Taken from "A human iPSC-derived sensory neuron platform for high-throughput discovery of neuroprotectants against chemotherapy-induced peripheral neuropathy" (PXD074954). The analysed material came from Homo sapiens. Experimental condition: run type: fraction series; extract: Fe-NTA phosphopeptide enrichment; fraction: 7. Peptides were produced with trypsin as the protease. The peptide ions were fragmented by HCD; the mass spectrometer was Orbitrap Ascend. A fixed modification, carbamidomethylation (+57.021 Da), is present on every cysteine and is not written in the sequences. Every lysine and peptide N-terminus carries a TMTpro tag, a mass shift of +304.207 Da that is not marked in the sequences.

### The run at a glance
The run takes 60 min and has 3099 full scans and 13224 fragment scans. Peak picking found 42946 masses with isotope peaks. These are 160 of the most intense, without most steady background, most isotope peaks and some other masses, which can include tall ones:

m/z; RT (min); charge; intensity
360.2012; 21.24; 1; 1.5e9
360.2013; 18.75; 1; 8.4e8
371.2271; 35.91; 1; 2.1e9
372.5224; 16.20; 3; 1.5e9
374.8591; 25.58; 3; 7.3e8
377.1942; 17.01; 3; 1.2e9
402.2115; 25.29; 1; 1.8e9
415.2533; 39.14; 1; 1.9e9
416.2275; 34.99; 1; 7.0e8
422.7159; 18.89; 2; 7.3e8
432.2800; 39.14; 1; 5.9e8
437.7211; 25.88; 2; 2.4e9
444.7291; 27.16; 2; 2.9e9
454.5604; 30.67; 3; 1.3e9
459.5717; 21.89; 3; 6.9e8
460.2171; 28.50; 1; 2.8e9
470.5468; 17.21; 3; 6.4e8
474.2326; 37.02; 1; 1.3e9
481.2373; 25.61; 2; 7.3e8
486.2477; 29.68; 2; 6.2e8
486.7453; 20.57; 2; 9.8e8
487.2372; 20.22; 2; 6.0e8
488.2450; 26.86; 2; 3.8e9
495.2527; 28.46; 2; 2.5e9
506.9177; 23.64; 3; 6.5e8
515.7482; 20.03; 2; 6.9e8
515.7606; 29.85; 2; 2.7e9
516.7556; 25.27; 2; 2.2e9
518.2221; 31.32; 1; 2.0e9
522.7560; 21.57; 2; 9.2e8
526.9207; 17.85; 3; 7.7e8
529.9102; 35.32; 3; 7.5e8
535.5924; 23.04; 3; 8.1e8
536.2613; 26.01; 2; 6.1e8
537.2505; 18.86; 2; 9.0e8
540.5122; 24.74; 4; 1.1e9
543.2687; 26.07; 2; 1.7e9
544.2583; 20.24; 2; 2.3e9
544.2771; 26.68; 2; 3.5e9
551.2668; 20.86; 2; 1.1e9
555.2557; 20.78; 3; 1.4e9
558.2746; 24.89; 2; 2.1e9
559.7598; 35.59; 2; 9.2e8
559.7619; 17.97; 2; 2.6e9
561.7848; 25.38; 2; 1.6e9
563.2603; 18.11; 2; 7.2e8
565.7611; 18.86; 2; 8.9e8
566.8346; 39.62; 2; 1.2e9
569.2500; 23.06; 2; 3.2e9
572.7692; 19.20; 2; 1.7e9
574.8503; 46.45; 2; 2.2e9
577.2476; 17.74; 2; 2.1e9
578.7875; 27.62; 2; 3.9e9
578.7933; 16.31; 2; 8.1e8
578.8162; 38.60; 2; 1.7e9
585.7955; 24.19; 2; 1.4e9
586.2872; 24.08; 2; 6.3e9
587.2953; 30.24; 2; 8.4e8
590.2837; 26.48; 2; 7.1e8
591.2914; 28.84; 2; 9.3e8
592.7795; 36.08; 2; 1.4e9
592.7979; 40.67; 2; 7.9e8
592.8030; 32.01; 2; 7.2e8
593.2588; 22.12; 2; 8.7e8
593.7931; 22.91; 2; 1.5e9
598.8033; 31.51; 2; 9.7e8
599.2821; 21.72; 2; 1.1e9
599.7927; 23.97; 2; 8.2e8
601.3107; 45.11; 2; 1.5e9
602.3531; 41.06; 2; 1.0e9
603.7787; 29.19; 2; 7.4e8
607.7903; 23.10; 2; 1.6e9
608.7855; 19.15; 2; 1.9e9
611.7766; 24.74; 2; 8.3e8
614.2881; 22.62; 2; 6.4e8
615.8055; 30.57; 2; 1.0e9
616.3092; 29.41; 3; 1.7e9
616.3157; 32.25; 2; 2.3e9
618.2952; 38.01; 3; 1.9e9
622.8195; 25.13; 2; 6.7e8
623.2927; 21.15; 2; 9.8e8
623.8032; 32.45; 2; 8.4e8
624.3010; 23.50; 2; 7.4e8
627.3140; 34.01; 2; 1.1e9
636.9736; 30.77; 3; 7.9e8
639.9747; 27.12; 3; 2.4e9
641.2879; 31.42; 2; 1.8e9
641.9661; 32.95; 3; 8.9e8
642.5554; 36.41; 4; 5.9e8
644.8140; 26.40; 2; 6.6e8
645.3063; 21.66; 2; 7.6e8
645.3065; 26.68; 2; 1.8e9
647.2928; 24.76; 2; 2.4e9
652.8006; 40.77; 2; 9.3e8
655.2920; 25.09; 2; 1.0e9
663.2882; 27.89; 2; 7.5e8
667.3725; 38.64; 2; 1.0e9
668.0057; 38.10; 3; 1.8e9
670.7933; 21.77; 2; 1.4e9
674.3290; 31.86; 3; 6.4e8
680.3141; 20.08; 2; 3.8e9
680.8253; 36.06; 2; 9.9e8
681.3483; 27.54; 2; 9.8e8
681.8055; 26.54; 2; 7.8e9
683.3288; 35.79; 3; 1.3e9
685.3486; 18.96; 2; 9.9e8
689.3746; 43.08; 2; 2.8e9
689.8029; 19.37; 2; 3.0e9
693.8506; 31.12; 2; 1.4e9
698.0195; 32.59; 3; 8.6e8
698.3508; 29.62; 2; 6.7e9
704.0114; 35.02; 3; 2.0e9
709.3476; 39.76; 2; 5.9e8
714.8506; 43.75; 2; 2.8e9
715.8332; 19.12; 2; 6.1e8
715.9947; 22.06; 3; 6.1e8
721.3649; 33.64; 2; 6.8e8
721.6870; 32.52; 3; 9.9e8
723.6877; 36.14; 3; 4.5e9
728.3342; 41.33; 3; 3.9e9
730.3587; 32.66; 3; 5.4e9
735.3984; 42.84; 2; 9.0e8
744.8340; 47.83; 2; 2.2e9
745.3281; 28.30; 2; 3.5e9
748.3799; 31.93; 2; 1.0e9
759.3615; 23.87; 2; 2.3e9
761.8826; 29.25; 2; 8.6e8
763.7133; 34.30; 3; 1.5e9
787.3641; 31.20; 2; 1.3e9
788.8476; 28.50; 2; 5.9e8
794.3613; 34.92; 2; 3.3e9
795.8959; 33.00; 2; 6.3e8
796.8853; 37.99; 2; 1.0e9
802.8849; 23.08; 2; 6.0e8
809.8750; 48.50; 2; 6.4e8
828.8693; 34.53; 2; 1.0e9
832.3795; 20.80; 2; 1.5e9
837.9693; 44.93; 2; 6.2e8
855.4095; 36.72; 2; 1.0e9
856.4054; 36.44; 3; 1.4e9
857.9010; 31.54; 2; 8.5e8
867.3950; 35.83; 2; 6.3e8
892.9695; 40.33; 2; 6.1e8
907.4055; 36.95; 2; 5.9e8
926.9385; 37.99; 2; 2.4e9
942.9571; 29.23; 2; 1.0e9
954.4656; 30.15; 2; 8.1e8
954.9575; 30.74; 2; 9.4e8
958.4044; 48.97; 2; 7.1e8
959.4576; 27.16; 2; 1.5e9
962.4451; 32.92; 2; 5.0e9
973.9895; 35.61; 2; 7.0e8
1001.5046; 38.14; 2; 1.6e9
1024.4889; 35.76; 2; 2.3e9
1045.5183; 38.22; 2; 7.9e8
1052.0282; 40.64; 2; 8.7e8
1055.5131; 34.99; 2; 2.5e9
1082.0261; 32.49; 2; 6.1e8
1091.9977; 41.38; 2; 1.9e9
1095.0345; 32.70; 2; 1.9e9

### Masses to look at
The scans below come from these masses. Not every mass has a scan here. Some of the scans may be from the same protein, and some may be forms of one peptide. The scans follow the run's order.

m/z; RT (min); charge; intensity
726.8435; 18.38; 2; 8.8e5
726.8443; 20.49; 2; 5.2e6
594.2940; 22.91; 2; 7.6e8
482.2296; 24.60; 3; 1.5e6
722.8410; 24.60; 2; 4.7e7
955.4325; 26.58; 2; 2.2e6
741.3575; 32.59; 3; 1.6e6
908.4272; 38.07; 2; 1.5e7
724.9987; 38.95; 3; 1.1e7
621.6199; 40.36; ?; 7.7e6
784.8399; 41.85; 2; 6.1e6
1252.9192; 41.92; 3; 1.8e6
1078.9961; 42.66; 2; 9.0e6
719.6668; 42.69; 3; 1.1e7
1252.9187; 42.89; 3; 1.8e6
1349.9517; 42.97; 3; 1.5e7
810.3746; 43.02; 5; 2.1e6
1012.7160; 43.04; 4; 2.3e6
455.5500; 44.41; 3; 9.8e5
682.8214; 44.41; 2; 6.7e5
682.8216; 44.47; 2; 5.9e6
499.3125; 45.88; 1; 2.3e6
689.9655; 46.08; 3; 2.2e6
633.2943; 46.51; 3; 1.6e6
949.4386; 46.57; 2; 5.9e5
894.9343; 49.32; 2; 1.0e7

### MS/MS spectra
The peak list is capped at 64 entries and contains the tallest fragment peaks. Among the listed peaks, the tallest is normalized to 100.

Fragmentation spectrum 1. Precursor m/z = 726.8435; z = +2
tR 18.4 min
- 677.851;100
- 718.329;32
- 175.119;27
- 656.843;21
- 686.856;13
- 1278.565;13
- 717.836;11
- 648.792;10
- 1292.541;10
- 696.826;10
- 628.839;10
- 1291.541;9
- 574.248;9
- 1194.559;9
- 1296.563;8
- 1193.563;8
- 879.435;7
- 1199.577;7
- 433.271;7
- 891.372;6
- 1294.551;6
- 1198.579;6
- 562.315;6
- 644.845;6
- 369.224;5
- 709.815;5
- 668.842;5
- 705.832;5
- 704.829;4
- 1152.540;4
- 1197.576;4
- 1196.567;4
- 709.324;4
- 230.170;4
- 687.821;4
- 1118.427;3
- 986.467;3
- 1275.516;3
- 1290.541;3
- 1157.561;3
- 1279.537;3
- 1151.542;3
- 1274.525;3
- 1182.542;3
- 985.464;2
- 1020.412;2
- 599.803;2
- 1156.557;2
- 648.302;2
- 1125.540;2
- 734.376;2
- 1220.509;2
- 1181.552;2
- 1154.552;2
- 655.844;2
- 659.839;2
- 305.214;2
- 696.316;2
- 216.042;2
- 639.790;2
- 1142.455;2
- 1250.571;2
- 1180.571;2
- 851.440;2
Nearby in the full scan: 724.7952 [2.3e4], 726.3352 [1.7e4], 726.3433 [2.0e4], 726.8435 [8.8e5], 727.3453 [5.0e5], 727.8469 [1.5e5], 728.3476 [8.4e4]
Leading candidate: QESTEY[+79.9663]RR
Probability: 95%
Matched peaks: parent-H3PO4^2 677.85, parent-NH3^2 718.33, y1 175.12, b7 1278.57, parent-H2O^2 717.84, y3 574.25, b5 879.44, b1 433.27, y6 891.37, b2 562.32, y7 1020.41, intact tag 305.21, immonium Y(ph) 216.04, b7^2 639.79, a7 1250.57, a5 851.44

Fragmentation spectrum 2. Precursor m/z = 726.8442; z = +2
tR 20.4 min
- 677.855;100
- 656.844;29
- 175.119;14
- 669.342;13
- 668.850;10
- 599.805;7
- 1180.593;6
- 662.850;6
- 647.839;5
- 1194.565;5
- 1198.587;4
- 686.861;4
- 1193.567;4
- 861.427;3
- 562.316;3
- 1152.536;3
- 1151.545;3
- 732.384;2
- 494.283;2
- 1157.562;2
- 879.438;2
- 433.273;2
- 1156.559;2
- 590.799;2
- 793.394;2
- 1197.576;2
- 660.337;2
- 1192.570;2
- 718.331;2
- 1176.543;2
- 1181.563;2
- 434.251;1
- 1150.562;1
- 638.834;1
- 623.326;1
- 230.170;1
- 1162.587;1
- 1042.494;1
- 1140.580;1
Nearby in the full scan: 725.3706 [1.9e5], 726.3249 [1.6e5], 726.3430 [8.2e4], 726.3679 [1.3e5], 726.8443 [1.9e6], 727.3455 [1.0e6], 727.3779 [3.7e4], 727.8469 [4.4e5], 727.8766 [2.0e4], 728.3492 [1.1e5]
The same precursor as scan 1, but 2 min later. A modification may sit on another residue here, which would move the fragments between the two sites. Shared peaks include scan 1's b1, b2 and y1.
Leading candidate: QES[+79.9663]TEYRR
Probability: 60%
Other candidates: QEST[+79.9663]EYRR (35%)
The doubt is over which residue is modified.
Matched peaks (best match): parent-H3PO4^2 677.86, y1 175.12, b7-H3PO4 1180.59, b5-H3PO4 861.43, b2 562.32, b4-H3PO4 732.38, y3 494.28, b1 433.27, b7-H3PO4^2 590.80, y6-H3PO4 793.39, parent-NH3^2 718.33, y4 623.33

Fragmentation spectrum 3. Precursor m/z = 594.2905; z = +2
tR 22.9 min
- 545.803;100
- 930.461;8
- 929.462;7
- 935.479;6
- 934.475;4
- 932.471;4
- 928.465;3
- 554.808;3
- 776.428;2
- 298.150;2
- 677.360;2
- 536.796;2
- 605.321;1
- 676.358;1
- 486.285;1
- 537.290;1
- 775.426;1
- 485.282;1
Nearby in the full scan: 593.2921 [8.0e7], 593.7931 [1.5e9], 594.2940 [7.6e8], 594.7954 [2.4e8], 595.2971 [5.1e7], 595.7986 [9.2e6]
Leading candidate: GNEAVAS[+79.9663]R
Probability: 90%
Matched peaks: b3 605.32, b4 676.36, b5 775.43, y5-H3PO4 485.28

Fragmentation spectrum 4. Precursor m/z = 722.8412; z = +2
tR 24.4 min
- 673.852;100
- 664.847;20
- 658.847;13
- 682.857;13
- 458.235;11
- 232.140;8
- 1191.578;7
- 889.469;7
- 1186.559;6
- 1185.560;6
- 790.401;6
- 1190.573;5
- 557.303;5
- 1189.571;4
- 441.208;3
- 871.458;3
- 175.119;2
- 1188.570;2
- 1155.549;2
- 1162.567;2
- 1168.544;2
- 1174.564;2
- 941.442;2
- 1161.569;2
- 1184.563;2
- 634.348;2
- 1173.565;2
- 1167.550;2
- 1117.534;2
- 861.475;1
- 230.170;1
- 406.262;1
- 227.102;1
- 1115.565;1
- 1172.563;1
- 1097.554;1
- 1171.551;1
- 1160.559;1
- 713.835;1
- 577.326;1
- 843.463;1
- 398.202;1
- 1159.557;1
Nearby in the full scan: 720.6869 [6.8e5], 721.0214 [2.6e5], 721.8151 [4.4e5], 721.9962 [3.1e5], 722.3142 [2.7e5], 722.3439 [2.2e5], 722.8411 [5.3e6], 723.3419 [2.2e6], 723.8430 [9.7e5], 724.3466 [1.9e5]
Leading candidate: TGNGSS[+79.9663]VPEGR
Probability: 50%
Other candidates: TGNGS[+79.9663]SVPEGR (45%)
The doubt is over which residue is modified.
Matched peaks (best match): parent-H3PO4^2 673.85, y4 458.24, y2 232.14, b7-H3PO4 889.47, b6-H3PO4 790.40, y5 557.30, y4-NH3 441.21, y1 175.12, y10-H3PO4 941.44, b4 634.35, b1 406.26, PE internal 227.10, b9-H3PO4 1115.57, parent-H2O^2 713.84, b3 577.33

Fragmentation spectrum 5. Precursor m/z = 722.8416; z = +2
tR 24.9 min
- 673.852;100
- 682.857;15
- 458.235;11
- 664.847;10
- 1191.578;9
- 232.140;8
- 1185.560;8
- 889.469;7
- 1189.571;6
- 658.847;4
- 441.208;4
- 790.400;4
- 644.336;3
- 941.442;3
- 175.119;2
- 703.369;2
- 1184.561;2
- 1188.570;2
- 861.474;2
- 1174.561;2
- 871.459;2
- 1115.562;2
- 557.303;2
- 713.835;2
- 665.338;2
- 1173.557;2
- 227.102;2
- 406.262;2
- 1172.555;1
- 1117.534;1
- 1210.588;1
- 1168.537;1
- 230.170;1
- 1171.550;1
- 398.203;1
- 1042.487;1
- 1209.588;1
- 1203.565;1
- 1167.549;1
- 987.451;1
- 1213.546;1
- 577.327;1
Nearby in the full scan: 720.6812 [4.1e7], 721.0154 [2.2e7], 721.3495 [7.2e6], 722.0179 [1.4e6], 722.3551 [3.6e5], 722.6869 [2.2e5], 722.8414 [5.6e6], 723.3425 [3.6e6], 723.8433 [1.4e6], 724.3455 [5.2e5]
Leading candidate: TGNGS[+79.9663]SVPEGR
Probability: 98%
Matched peaks: parent-H3PO4^2 673.85, y4 458.24, y2 232.14, b7-H3PO4 889.47, y4-NH3 441.21, b6-H3PO4 790.40, y6 644.34, y10-H3PO4 941.44, y1 175.12, b5-H3PO4 703.37, b9-H3PO4 1115.56, y5 557.30, parent-H2O^2 713.84, PE internal 227.10, b1 406.26, b7 987.45, b9 1213.55, b3 577.33

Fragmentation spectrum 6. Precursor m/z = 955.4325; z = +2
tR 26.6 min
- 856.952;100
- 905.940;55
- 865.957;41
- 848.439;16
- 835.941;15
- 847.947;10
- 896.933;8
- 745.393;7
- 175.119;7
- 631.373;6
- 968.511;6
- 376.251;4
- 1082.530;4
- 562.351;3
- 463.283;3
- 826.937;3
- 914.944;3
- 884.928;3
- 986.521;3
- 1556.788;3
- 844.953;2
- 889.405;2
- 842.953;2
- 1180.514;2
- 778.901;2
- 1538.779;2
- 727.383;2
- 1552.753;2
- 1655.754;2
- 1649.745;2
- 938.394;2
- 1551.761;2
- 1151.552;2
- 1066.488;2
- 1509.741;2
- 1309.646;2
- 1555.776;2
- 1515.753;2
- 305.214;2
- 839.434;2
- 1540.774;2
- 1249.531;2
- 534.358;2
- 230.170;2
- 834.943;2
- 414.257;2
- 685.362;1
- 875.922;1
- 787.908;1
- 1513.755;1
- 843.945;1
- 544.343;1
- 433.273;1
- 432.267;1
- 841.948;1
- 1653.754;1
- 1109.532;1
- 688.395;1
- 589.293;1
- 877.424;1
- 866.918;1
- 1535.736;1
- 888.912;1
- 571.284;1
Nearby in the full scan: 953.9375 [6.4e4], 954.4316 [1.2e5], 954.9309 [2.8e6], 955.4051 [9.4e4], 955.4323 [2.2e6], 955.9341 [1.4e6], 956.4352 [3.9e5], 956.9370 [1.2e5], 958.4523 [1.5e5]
Leading candidate: ASVS[+79.9663]GPNS[+79.9663]PSETRR picked at isotope +1
Probability: 65%
Other candidates: ASVS[+79.9663]GPNSPS[+79.9663]ETRR picked at isotope +1 (10%); something unlisted (25%)
The doubt is over which residue is modified.
Matched peaks (best match): parent-H3PO4^2 905.94, y6 745.39, y1 175.12, b4-H3PO4 631.37, b1 376.25, y10-H3PO4 1082.53, b3 562.35, b2 463.28, y10 1180.51, y6-H2O 727.38, b8-H3PO4 1066.49, intact tag 305.21, y11-H3PO4 1249.53, a3 534.36, y3-H2O 414.26, b3-H2O 544.34, y3 432.27, b5-H3PO4 688.40, PSETR internal 571.28

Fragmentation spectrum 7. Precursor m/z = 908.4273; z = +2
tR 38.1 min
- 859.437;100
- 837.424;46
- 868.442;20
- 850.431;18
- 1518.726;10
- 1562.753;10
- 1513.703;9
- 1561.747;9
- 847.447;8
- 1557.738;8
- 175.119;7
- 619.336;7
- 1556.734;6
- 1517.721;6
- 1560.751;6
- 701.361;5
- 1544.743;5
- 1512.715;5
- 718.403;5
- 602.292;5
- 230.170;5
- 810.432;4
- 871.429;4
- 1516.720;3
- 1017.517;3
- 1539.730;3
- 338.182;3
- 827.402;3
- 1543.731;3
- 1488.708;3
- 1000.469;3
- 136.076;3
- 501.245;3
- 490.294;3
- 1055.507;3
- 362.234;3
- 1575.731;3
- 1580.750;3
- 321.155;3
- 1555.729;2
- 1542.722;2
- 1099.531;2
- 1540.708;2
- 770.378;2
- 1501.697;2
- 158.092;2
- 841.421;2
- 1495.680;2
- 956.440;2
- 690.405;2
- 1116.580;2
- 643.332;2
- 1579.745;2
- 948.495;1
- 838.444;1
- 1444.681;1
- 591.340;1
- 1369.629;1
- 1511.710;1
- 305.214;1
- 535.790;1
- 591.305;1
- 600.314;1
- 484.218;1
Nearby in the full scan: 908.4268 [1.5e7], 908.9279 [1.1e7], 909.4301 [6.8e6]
Leading candidate: GQEVETS[+79.9663]VTYYR
Probability: 99%
Matched peaks: parent-H3PO4^2 859.44, b5 847.45, y1 175.12, b3 619.34, y5 701.36, b4 718.40, y4 602.29, y7-H3PO4 871.43, b7-H3PO4 1017.52, y2 338.18, y8-H3PO4 1000.47, immonium Y 136.08, y3 501.25, b2 490.29, b1 362.23, y2-NH3 321.16, y9-H3PO4 1099.53, y6-H3PO4 770.38, y1-NH3 158.09, a4 690.41, b8-H3PO4 1116.58, b6 948.50, a3 591.34, intact tag 305.21, y3-NH3 484.22

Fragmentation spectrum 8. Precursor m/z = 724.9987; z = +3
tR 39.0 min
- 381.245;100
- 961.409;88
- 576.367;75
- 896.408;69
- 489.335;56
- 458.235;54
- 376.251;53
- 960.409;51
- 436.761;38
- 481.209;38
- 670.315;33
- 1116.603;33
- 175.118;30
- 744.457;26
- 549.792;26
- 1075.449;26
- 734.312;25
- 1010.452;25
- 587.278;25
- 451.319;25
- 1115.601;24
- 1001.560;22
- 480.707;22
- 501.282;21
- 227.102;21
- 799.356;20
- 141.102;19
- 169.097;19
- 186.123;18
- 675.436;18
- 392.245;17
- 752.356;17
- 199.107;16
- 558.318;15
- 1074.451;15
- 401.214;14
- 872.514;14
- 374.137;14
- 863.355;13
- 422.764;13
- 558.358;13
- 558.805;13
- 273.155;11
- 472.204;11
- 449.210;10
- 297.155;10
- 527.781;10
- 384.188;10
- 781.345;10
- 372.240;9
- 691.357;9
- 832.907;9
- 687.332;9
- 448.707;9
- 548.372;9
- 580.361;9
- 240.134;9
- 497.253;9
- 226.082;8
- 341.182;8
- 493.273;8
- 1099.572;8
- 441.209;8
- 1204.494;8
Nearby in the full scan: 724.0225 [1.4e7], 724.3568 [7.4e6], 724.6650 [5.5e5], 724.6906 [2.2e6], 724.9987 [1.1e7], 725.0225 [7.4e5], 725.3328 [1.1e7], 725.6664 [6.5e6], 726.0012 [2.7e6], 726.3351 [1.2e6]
Leading candidate: ALSVS[+79.9663]QENPEM[+15.9949]EGPER
Probability: 99%
Matched peaks: b3 576.37, y8-CH4SO 896.41, b2 489.34, y4 458.24, b1 376.25, y8 960.41, y6-CH4SO 670.32, b8-H3PO4 isotope 1116.60, y1 175.12, b5-H3PO4 744.46, y6 734.31, y9-CH4SO 1010.45, y5 587.28, b8-H3PO4 1115.60, b7-H3PO4 1001.56, y8^2 480.71, y7-CH4SO 799.36, b4 675.44, y9 1074.45, y3 401.21, b6-H3PO4 872.51, PEM[+15.9949] internal 374.14, y7 863.36, b3-H2O 558.36, y8-CH4SO^2 isotope 449.21, y3-NH3 384.19, y8-CH4SO^2 448.71, a3 548.37, y4-NH3 441.21

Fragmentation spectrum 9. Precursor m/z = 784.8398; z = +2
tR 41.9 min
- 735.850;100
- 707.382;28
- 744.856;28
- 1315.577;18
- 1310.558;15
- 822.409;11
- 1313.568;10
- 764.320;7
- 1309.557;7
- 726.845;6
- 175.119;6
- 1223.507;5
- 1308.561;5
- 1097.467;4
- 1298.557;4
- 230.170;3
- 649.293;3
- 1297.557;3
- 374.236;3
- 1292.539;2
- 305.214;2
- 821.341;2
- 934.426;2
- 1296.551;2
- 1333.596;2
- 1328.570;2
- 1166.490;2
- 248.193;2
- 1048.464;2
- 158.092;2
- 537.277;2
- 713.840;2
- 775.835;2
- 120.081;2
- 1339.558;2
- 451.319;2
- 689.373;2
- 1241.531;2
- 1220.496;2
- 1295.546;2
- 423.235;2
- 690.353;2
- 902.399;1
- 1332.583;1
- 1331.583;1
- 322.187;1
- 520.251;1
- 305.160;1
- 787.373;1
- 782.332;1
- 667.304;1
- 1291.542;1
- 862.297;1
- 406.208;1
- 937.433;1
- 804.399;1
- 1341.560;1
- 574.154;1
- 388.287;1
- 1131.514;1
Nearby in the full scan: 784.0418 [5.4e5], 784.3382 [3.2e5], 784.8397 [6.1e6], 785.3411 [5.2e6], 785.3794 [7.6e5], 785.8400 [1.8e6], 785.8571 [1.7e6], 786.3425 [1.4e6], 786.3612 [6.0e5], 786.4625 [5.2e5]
Leading candidate: S[+79.9663]CDDGLNTFR
Probability: 99%
Matched peaks: parent-H3PO4^2 735.85, y6 707.38, y7 822.41, b4-H3PO4 764.32, y1 175.12, y9 1097.47, b3-H3PO4 649.29, intact tag 305.21, b5-H3PO4 821.34, b6-H3PO4 934.43, b7-H3PO4 1048.46, y1-NH3 158.09, y4 537.28, parent-H2O^2 775.84, immonium F 120.08, y6-H2O 689.37, y3 423.24, y6-NH3 690.35, y2 322.19, y4-NH3 520.25, y2-NH3 305.16, b4 862.30, y3-NH3 406.21, y8 937.43, y7-H2O 804.40

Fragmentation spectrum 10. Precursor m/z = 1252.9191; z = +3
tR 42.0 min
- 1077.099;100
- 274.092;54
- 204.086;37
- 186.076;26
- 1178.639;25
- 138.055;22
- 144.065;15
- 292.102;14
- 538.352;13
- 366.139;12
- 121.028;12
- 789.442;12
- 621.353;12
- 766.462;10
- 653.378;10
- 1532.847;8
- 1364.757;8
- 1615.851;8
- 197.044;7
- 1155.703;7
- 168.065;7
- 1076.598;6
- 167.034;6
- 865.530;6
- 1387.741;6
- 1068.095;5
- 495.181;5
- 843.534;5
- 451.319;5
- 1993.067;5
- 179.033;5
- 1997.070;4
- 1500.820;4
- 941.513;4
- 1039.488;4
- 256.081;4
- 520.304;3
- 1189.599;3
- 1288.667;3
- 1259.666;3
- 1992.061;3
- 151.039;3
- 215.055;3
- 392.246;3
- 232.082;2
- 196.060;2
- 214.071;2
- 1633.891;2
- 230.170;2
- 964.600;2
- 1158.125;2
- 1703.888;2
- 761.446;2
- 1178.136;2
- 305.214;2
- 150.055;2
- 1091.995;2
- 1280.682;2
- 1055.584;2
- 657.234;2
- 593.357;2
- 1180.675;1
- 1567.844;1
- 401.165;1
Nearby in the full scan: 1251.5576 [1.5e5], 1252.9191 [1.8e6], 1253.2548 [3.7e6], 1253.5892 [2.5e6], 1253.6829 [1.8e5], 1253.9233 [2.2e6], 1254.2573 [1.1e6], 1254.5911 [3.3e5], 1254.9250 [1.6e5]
Leading candidate: SQTPAPSSEVVLDSK + O-linked sugar of composition HexNAc2Hex2NeuAc3 (+1603.551 Da) (site open)
Probability: 90%
Matched peaks: Y0^2 1077.10, NeuAc-H2O oxonium 274.09, HexNAc oxonium 204.09, HexNAc-H2O oxonium 186.08, Y1^2 1178.64, HexNAc fragment oxonium 138.06, HexNAc fragment oxonium 144.07, NeuAc oxonium 292.10, y2 538.35, HexHexNAc oxonium 366.14, b5 789.44, b3 621.35, y4 766.46, y3 653.38, y12 1532.85, y10 1364.76, b13 1615.85, HexNAc-2H2O oxonium 168.07, y5 865.53, b11 1387.74, y1 451.32, b12 1500.82, b2 520.30, b9 1189.60, b10 1288.67, b1 392.25, y13 1633.89, y6 964.60, a5 761.45, intact tag 305.21, HexHexNAcNeuAc oxonium 657.23, a3 593.36, y8 1180.68, PSSE internal 401.17

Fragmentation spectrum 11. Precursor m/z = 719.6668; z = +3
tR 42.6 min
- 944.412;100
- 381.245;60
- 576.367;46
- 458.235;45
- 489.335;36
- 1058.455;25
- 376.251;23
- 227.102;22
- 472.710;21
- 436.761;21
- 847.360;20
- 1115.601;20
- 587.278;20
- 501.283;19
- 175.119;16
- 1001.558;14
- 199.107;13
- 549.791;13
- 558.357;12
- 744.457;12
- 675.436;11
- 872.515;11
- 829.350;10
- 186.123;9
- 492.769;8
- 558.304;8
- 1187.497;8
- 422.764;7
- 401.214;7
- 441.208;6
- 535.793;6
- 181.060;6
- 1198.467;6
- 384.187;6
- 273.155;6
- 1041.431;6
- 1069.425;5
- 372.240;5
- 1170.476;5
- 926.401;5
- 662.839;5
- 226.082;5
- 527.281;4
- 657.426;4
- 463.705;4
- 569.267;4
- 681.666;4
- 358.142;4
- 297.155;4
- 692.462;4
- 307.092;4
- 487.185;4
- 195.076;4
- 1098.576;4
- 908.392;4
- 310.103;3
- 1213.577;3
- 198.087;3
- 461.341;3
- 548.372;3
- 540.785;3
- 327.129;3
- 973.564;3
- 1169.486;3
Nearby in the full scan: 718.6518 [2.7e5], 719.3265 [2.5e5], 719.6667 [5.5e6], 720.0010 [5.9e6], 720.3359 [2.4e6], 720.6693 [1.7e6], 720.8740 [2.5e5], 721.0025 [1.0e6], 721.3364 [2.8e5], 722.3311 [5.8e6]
Compared with scan 8, this peptide measures about 16.00 Da lighter. The peaks in common include that scan's b1, b2, b3, b4, y1, y3, y4 and y5. Moved by the same mass, divided by the ion's charge: scan 8's y7 to 847.36, y8 to 944.41, y8^2 to 472.71, y9 to 1058.46.
Leading candidate: ALSVS[+79.9663]QENPEMEGPER
Probability: 99%
Matched peaks: y8 944.41, b3 576.37, y4 458.24, b2 489.34, y9 1058.46, b1 376.25, PE internal 227.10, y8^2 472.71, y7 847.36, b8-H3PO4 1115.60, y5 587.28, y1 175.12, b7-H3PO4 1001.56, PE-CO internal 199.11, b3-H2O 558.36, b5-H3PO4 744.46, b4 675.44, b6-H3PO4 872.52, y7-H2O 829.35, y10 1187.50, y3 401.21, y4-NH3 441.21, y3-NH3 384.19, y9-NH3 1041.43, y10-NH3 1170.48, y8-H2O 926.40, b4-H2O 657.43, y8-H2O^2 463.71, y5-H2O 569.27, PEM internal 358.14, PEME internal 487.19, b8 1213.58, a2 461.34, a3 548.37, y10-H2O 1169.49

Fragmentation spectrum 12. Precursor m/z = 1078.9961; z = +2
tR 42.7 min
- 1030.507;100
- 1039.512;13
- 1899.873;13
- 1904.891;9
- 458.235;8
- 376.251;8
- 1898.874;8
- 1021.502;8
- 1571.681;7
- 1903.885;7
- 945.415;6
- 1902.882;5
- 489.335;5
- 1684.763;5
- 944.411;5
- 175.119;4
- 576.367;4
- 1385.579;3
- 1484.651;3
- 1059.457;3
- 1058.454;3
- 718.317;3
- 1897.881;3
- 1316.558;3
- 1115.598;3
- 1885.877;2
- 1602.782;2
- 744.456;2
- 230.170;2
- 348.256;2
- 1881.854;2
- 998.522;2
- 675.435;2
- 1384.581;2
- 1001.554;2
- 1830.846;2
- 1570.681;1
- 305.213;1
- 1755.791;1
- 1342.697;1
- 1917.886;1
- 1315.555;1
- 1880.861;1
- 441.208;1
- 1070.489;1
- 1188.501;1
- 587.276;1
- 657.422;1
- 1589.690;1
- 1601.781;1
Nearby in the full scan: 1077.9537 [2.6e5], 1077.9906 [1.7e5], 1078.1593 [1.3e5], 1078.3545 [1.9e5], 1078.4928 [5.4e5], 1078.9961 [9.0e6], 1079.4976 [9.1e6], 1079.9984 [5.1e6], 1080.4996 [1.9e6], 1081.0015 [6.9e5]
The same neutral mass as scan 11, in a different charge state and at about the same time. Recurring here: scan 11's b2, b3, b4, y1, y4, y5, y8 and y9.
Leading candidate: ALSVS[+79.9663]QENPEMEGPER
Probability: 99%
Matched peaks: y4 458.24, b1 376.25, y8 isotope 945.42, b2 489.34, y8 944.41, y1 175.12, b3 576.37, y9 isotope 1059.46, y9 1058.45, y6 718.32, b8-H3PO4 1115.60, b5-H3PO4 744.46, a1 348.26, b4 675.44, y12-H3PO4 1384.58, b7-H3PO4 1001.55, y14-H3PO4 1570.68, intact tag 305.21, y11 1315.56, y4-NH3 441.21, parent-NH3^2 1070.49, y5 587.28, b4-H2O 657.42, b12-H3PO4 1601.78

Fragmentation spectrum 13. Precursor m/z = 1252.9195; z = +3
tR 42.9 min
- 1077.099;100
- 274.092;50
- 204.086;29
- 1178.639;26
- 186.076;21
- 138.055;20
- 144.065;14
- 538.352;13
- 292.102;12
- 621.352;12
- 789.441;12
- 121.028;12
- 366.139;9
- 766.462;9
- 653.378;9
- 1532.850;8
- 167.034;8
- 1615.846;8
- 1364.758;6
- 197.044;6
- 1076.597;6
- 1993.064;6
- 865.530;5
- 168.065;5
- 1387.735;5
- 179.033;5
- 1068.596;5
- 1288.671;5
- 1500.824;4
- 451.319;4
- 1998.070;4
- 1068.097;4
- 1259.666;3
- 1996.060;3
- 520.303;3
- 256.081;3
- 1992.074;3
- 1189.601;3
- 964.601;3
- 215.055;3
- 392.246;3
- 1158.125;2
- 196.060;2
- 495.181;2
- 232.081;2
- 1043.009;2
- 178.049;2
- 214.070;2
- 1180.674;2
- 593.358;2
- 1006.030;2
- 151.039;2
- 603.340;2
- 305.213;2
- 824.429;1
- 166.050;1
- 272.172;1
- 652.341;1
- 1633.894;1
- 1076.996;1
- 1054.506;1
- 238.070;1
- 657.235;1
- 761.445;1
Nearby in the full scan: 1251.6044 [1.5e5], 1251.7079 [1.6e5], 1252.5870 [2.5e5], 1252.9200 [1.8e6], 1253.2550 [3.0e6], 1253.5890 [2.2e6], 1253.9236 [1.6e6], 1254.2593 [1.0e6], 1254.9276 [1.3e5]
Leading candidate: SQTPAPSSEVVLDSK with O-linked sugar of composition HexNAc2Hex2NeuAc3 (+1603.551 Da) (unlocalised)
Probability: 90%
Matched peaks: Y0^2 1077.10, NeuAc-H2O oxonium 274.09, HexNAc oxonium 204.09, Y1^2 1178.64, HexNAc-H2O oxonium 186.08, HexNAc fragment oxonium 138.06, HexNAc fragment oxonium 144.07, y2 538.35, NeuAc oxonium 292.10, b3 621.35, b5 789.44, HexHexNAc oxonium 366.14, y4 766.46, y3 653.38, y12 1532.85, b13 1615.85, y10 1364.76, y5 865.53, HexNAc-2H2O oxonium 168.07, b11 1387.74, b10 1288.67, b12 1500.82, y1 451.32, b2 520.30, b9 1189.60, y6 964.60, b1 392.25, y8 1180.67, a3 593.36, b3-H2O 603.34, intact tag 305.21, y13 1633.89, HexHexNAcNeuAc oxonium 657.24, a5 761.45

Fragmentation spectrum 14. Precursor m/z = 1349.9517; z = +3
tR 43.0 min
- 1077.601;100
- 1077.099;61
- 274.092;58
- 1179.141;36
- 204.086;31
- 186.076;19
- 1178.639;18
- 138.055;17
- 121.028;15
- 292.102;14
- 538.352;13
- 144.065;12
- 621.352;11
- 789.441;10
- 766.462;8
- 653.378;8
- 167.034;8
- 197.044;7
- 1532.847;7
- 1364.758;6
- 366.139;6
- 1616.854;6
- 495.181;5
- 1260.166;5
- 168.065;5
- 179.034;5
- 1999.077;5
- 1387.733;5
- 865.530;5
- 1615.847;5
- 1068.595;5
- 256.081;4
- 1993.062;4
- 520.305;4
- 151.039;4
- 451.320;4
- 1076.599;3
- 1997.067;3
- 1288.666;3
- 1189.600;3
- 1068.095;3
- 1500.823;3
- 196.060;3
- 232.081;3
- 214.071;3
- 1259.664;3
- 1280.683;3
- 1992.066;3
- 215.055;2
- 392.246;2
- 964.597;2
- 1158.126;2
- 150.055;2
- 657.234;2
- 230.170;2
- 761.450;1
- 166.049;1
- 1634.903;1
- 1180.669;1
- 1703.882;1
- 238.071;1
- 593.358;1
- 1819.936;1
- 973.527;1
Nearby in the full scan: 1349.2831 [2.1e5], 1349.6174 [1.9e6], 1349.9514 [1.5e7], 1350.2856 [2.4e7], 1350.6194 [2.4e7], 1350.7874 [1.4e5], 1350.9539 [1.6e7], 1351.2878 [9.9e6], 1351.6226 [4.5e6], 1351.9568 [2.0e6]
Leading candidate: SQTPAPSSEVVLDSK and O-linked sugar of composition HexNAc2Hex2NeuAc4 (+1894.646 Da), position not fixed by the fragments
Probability: 90%
Matched peaks: Y0^2 isotope 1077.60, Y0^2 1077.10, NeuAc-H2O oxonium 274.09, Y1^2 isotope 1179.14, HexNAc oxonium 204.09, HexNAc-H2O oxonium 186.08, Y1^2 1178.64, HexNAc fragment oxonium 138.06, NeuAc oxonium 292.10, y2 538.35, HexNAc fragment oxonium 144.07, b3 621.35, b5 789.44, y4 766.46, y3 653.38, y12 1532.85, y10 1364.76, HexHexNAc oxonium 366.14, y13-NH3 1616.85, HexNAc-2H2O oxonium 168.07, b11 1387.73, y5 865.53, b13 1615.85, b2 520.31, y1 451.32, b10 1288.67, b9 1189.60, b12 1500.82, b1 392.25, y6 964.60, HexHexNAcNeuAc oxonium 657.23, a5 761.45, y8 1180.67, a3 593.36, b7 973.53

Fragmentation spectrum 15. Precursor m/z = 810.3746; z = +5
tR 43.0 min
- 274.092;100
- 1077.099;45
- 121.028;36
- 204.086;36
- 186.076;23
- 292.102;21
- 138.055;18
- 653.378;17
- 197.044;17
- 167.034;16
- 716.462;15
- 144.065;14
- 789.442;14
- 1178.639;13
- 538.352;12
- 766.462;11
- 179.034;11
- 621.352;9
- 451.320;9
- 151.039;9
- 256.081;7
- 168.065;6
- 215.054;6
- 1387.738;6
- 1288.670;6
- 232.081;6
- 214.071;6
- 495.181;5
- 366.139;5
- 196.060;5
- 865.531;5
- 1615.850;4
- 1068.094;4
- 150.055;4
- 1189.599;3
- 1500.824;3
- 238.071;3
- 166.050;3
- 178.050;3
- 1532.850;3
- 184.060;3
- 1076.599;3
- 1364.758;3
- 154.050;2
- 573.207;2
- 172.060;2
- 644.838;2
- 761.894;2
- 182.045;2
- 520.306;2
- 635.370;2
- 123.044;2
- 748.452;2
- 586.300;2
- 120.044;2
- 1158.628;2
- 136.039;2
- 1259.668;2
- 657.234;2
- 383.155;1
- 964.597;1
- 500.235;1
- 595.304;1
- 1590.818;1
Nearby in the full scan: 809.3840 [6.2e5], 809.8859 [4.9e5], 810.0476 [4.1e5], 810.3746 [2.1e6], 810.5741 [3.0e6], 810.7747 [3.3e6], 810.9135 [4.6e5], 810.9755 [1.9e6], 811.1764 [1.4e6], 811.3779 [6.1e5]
Leading candidate: SQTPAPSSEVVLDSK, carrying O-linked sugar of composition HexNAc2Hex2NeuAc4 (+1894.646 Da) at an undetermined site
Probability: 90%
Matched peaks: NeuAc-H2O oxonium 274.09, Y0^2 1077.10, HexNAc oxonium 204.09, HexNAc-H2O oxonium 186.08, NeuAc oxonium 292.10, HexNAc fragment oxonium 138.06, y3 653.38, HexNAc fragment oxonium 144.07, b5 789.44, Y1^2 1178.64, y2 538.35, y4 766.46, b3 621.35, y1 451.32, HexNAc-2H2O oxonium 168.07, b11 1387.74, b10 1288.67, HexHexNAc oxonium 366.14, y5 865.53, b13 1615.85, b9 1189.60, b12 1500.82, y12 1532.85, y10 1364.76, b2 520.31, y3-H2O 635.37, y4-H2O 748.45, HexHexNAcNeuAc oxonium 657.23, y6 964.60, PSSEV internal 500.24

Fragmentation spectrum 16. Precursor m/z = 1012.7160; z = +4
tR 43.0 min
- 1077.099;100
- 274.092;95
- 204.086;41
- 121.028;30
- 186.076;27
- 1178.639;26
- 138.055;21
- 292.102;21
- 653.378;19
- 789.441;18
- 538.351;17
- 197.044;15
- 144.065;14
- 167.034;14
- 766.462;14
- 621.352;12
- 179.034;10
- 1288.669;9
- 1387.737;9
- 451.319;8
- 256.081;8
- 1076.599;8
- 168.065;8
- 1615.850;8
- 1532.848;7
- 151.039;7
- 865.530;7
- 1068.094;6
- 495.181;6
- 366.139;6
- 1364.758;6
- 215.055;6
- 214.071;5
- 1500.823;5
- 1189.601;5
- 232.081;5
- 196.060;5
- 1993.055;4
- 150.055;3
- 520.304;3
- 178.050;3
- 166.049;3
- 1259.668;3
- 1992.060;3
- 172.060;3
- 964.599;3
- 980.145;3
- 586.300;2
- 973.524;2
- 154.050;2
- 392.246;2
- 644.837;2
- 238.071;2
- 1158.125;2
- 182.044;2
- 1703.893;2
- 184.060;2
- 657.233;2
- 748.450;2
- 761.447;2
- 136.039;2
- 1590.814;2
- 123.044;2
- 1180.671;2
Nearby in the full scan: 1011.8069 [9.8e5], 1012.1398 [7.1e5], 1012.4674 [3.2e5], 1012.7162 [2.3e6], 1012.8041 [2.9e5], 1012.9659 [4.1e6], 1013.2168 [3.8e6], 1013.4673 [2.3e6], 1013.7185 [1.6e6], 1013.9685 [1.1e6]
Leading candidate: SQTPAPSSEVVLDSK and O-linked sugar of composition HexNAc2Hex2NeuAc4 (+1894.646 Da), position not fixed by the fragments
Probability: 90%
Matched peaks: Y0^2 1077.10, NeuAc-H2O oxonium 274.09, HexNAc oxonium 204.09, HexNAc-H2O oxonium 186.08, Y1^2 1178.64, HexNAc fragment oxonium 138.06, NeuAc oxonium 292.10, y3 653.38, b5 789.44, y2 538.35, HexNAc fragment oxonium 144.07, y4 766.46, b3 621.35, b10 1288.67, b11 1387.74, y1 451.32, HexNAc-2H2O oxonium 168.07, b13 1615.85, y12 1532.85, y5 865.53, HexHexNAc oxonium 366.14, y10 1364.76, b12 1500.82, b9 1189.60, b2 520.30, y6 964.60, b7 973.52, b1 392.25, HexHexNAcNeuAc oxonium 657.23, y4-H2O 748.45, a5 761.45, y8 1180.67

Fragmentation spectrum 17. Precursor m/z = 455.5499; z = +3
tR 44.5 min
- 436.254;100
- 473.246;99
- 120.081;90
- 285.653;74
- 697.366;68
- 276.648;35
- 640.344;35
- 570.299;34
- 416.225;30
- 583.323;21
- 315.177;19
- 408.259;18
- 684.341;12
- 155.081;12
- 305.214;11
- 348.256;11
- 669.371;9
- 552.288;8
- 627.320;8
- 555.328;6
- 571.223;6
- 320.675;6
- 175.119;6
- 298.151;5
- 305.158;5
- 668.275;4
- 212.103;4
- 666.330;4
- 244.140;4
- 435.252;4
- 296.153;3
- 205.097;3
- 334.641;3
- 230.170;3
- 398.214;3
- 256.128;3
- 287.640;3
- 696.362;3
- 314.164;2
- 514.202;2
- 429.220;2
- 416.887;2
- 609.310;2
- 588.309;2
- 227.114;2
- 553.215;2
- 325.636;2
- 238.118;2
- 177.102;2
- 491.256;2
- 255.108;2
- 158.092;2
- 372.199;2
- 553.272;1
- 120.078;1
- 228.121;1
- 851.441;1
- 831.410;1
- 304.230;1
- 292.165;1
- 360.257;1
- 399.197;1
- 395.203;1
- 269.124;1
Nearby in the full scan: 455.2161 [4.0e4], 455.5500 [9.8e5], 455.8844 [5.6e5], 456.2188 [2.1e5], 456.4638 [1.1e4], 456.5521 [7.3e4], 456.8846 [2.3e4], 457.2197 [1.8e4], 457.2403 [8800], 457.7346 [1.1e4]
Leading candidate: MFGGPGTAS[+79.9663]R
Probability: 98%
Matched peaks: b1 436.25, y5-H3PO4 473.25, immonium F 120.08, y6-H3PO4^2 285.65, b4 697.37, b3 640.34, y6-H3PO4 570.30, y4-H3PO4 416.23, b2 583.32, y3-H3PO4 315.18, a1 408.26, y8-H3PO4 684.34, GP internal 155.08, intact tag 305.21, a4 669.37, y7-H3PO4 627.32, a2 555.33, y5 571.22, y1 175.12, y6 668.28, GGP internal 212.10, y2-H3PO4 244.14, FG internal 205.10, y6^2 334.64, PGT internal 256.13, y7-H3PO4^2 314.16, y4 514.20, y5-H2O 553.22, y6-H2O^2 325.64, PGT-H2O internal 238.12, FG-CO internal 177.10, y1-NH3 158.09, b6 851.44, y9-H3PO4 831.41, GGPG internal 269.12

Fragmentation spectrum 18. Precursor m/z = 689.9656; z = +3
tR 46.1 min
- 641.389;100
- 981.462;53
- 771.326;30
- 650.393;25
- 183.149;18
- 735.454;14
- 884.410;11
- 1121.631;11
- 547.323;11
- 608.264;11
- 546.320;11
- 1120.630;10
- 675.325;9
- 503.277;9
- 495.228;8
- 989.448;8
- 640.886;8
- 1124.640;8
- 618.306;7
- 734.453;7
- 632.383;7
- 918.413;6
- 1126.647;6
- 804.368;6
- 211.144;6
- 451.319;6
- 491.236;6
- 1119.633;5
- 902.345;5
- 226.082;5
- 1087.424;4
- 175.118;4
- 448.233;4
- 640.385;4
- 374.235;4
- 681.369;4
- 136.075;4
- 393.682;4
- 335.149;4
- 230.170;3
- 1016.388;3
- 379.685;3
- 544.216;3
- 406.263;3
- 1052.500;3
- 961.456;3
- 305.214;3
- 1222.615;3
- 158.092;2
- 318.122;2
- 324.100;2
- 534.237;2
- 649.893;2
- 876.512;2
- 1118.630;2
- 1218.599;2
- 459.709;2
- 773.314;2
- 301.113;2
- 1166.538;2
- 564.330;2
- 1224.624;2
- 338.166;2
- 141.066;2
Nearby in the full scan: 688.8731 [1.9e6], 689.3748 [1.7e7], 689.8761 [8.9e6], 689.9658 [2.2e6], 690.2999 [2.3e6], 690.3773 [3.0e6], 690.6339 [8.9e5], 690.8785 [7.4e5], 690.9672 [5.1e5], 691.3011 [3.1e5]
Leading candidate: S[+79.9663]EN[+0.9840]GENAPIYCICR
Probability: 90%
Matched peaks: y7 981.46, y5 771.33, y6 884.41, y4 608.26, b4-H3PO4 675.33, b2-H3PO4 503.28, b7-H3PO4 989.45, b3-H3PO4 618.31, b6-H3PO4 918.41, b5-H3PO4 804.37, y7^2 491.24, b5 902.35, b7 1087.42, y1 175.12, y3 448.23, immonium Y 136.08, y2 335.15, b6 1016.39, y8 1052.50, intact tag 305.21, y1-NH3 158.09, y2-NH3 318.12, PIYC internal 534.24, GEN internal 301.11, y9 1166.54

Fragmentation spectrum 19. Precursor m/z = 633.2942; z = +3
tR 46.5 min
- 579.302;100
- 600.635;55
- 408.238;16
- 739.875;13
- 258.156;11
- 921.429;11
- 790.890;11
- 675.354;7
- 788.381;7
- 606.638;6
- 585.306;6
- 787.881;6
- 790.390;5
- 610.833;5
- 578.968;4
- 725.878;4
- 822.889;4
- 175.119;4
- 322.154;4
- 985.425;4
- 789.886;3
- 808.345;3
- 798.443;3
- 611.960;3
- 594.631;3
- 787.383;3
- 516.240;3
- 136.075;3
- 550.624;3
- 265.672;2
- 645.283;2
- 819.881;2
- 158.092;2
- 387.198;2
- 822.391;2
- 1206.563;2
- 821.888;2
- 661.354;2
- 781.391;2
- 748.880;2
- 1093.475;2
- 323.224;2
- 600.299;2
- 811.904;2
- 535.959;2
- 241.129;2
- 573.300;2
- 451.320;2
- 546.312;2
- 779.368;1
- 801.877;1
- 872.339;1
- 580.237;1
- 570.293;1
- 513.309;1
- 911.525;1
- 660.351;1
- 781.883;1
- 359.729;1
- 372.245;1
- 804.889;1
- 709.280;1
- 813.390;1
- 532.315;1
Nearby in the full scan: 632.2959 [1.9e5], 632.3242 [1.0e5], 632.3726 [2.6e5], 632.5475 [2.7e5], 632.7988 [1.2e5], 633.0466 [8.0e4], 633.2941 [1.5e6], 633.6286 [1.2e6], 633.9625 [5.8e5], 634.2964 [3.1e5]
Leading candidate: S[+79.9663]RLGDLYEEEM[+15.9949]R
Probability: 99%
Matched peaks: parent-H3PO4^3 600.64, b5-H3PO4^2 408.24, b10-H3PO4^2 739.88, y2-CH4SO 258.16, y7-CH4SO 921.43, b9-H3PO4^2 675.35, b8-H3PO4^2 610.83, y1 175.12, y2 322.15, y7 985.43, y6-CH4SO 808.35, parent-CH4SO^3 611.96, y4-CH4SO 516.24, immonium Y 136.08, b2-H3PO4^2 265.67, y5-CH4SO 645.28, y1-NH3 158.09, y3-CH4SO 387.20, y10-CH4SO 1206.56, b4-NH3 781.39, y9-CH4SO 1093.48, b7-H3PO4^2 546.31, y6 872.34, y4 580.24, y5 709.28, b11-H3PO4^2 813.39

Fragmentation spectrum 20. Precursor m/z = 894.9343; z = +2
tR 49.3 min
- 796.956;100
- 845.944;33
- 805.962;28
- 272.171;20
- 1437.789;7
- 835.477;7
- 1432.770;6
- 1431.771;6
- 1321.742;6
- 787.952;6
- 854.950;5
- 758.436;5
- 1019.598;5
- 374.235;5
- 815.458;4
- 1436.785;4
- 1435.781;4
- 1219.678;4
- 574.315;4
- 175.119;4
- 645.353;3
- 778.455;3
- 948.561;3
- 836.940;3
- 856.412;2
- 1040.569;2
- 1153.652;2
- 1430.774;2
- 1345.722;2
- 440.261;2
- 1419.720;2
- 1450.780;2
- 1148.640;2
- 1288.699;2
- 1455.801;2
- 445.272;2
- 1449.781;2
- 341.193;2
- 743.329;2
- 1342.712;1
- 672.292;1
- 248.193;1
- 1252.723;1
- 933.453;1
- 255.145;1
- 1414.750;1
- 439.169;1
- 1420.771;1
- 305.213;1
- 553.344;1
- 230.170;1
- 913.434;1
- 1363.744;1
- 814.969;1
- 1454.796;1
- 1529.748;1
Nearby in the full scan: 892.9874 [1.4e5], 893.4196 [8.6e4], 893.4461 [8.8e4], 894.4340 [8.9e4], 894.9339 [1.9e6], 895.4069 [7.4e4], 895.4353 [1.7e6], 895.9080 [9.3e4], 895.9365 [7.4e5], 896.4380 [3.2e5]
Leading candidate: S[+79.9663]AEALGPGALVS[+79.9663]PR
Probability: 99%
Matched peaks: parent-H3PO4^2 845.94, y2 272.17, y9-H3PO4 835.48, b5-H3PO4 758.44, y11-H3PO4 1019.60, b6-H3PO4 815.46, y13-H3PO4 1219.68, b3-H3PO4 574.32, y1 175.12, b4-H3PO4 645.35, y8-H3PO4 778.46, y10-H3PO4 948.56, b5 856.41, b9-H3PO4 1040.57, b10-H3PO4 1153.65, y4-H3PO4 440.26, b12-H3PO4 1419.72, y12-H3PO4 1148.64, b2-H3PO4 445.27, y3-H3PO4 341.19, b4 743.33, b3 672.29, b11-H3PO4 1252.72, y9 933.45, y2-NH3 255.15, y3 439.17, intact tag 305.21, y5-H3PO4 553.34, b6 913.43

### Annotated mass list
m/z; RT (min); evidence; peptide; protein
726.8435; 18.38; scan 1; QESTEY[+79.9663]RR; VIM
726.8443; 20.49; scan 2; QES[+79.9663]TEYRR (site uncertain); VIM
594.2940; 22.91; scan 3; GNEAVAS[+79.9663]R; GOLM1
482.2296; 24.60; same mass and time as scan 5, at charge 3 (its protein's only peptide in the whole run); TGNGS[+79.9663]SVPEGR; CAMK2G (or a close relative) (rests on one peptide)
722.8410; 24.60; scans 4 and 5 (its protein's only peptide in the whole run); TGNGS[+79.9663]SVPEGR; CAMK2G (or a close relative) (rests on one peptide)
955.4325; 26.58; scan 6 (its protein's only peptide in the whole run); ASVS[+79.9663]GPNS[+79.9663]PSETRR picked at isotope +1 (uncertain); MID1, if the peptide is right (rests on one peptide)
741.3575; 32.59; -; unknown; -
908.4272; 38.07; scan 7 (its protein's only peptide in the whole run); GQEVETS[+79.9663]VTYYR; CYB5B (rests on one peptide)
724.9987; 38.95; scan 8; ALSVS[+79.9663]QENPEM[+15.9949]EGPER; GOLM1
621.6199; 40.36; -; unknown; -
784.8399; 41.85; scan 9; S[+79.9663]CDDGLNTFR; ARHGAP23
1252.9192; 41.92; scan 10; SQTPAPSSEVVLDSK plus O-linked sugar of composition HexNAc2Hex2NeuAc3 (+1603.551 Da), site not determined; GOLM1
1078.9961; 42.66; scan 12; ALSVS[+79.9663]QENPEMEGPER; GOLM1
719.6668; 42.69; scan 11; ALSVS[+79.9663]QENPEMEGPER; GOLM1
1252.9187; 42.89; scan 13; SQTPAPSSEVVLDSK with O-linked sugar of composition HexNAc2Hex2NeuAc3 (+1603.551 Da) (unlocalised); GOLM1
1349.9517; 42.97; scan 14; SQTPAPSSEVVLDSK with O-linked sugar of composition HexNAc2Hex2NeuAc4 (+1894.646 Da); the site is not settled; GOLM1
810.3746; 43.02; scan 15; SQTPAPSSEVVLDSK plus O-linked sugar of composition HexNAc2Hex2NeuAc4 (+1894.646 Da), site not determined; GOLM1
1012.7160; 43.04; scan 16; SQTPAPSSEVVLDSK with O-linked sugar of composition HexNAc2Hex2NeuAc4 (+1894.646 Da); the site is not settled; GOLM1
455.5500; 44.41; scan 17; MFGGPGTAS[+79.9663]R; VIM
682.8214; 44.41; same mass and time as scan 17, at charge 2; MFGGPGTAS[+79.9663]R; VIM
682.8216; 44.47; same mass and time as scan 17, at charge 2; MFGGPGTAS[+79.9663]R; VIM
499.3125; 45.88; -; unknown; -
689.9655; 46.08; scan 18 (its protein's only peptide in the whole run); S[+79.9663]EN[+0.9840]GENAPIYCICR; CXXC1 (rests on one peptide)
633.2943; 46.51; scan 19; S[+79.9663]RLGDLYEEEM[+15.9949]R; VIM
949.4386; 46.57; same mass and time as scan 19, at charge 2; S[+79.9663]RLGDLYEEEM[+15.9949]R; VIM
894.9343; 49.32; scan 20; S[+79.9663]AEALGPGALVS[+79.9663]PR; ARHGAP23

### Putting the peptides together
- Scans 1, 2, 17 and 19: 3 peptides of Vimentin (VIM, P08670). These scans cover residues 14-23, 144-155 and 314-321 of its 466 residues.
- Scans 3, 8, 10, 11, 12, 13, 14, 15 and 16: 3 peptides of Golgi membrane protein 1 (GOLM1, Q8NBJ4). These scans cover residues 181-188, 233-247 and 305-320 of its 401 residues.
- Scans 9 and 20: 2 peptides of Rho GTPase-activating protein 23 (ARHGAP23, Q9P227). These scans cover residues 361-374 and 623-632 of its 1491 residues.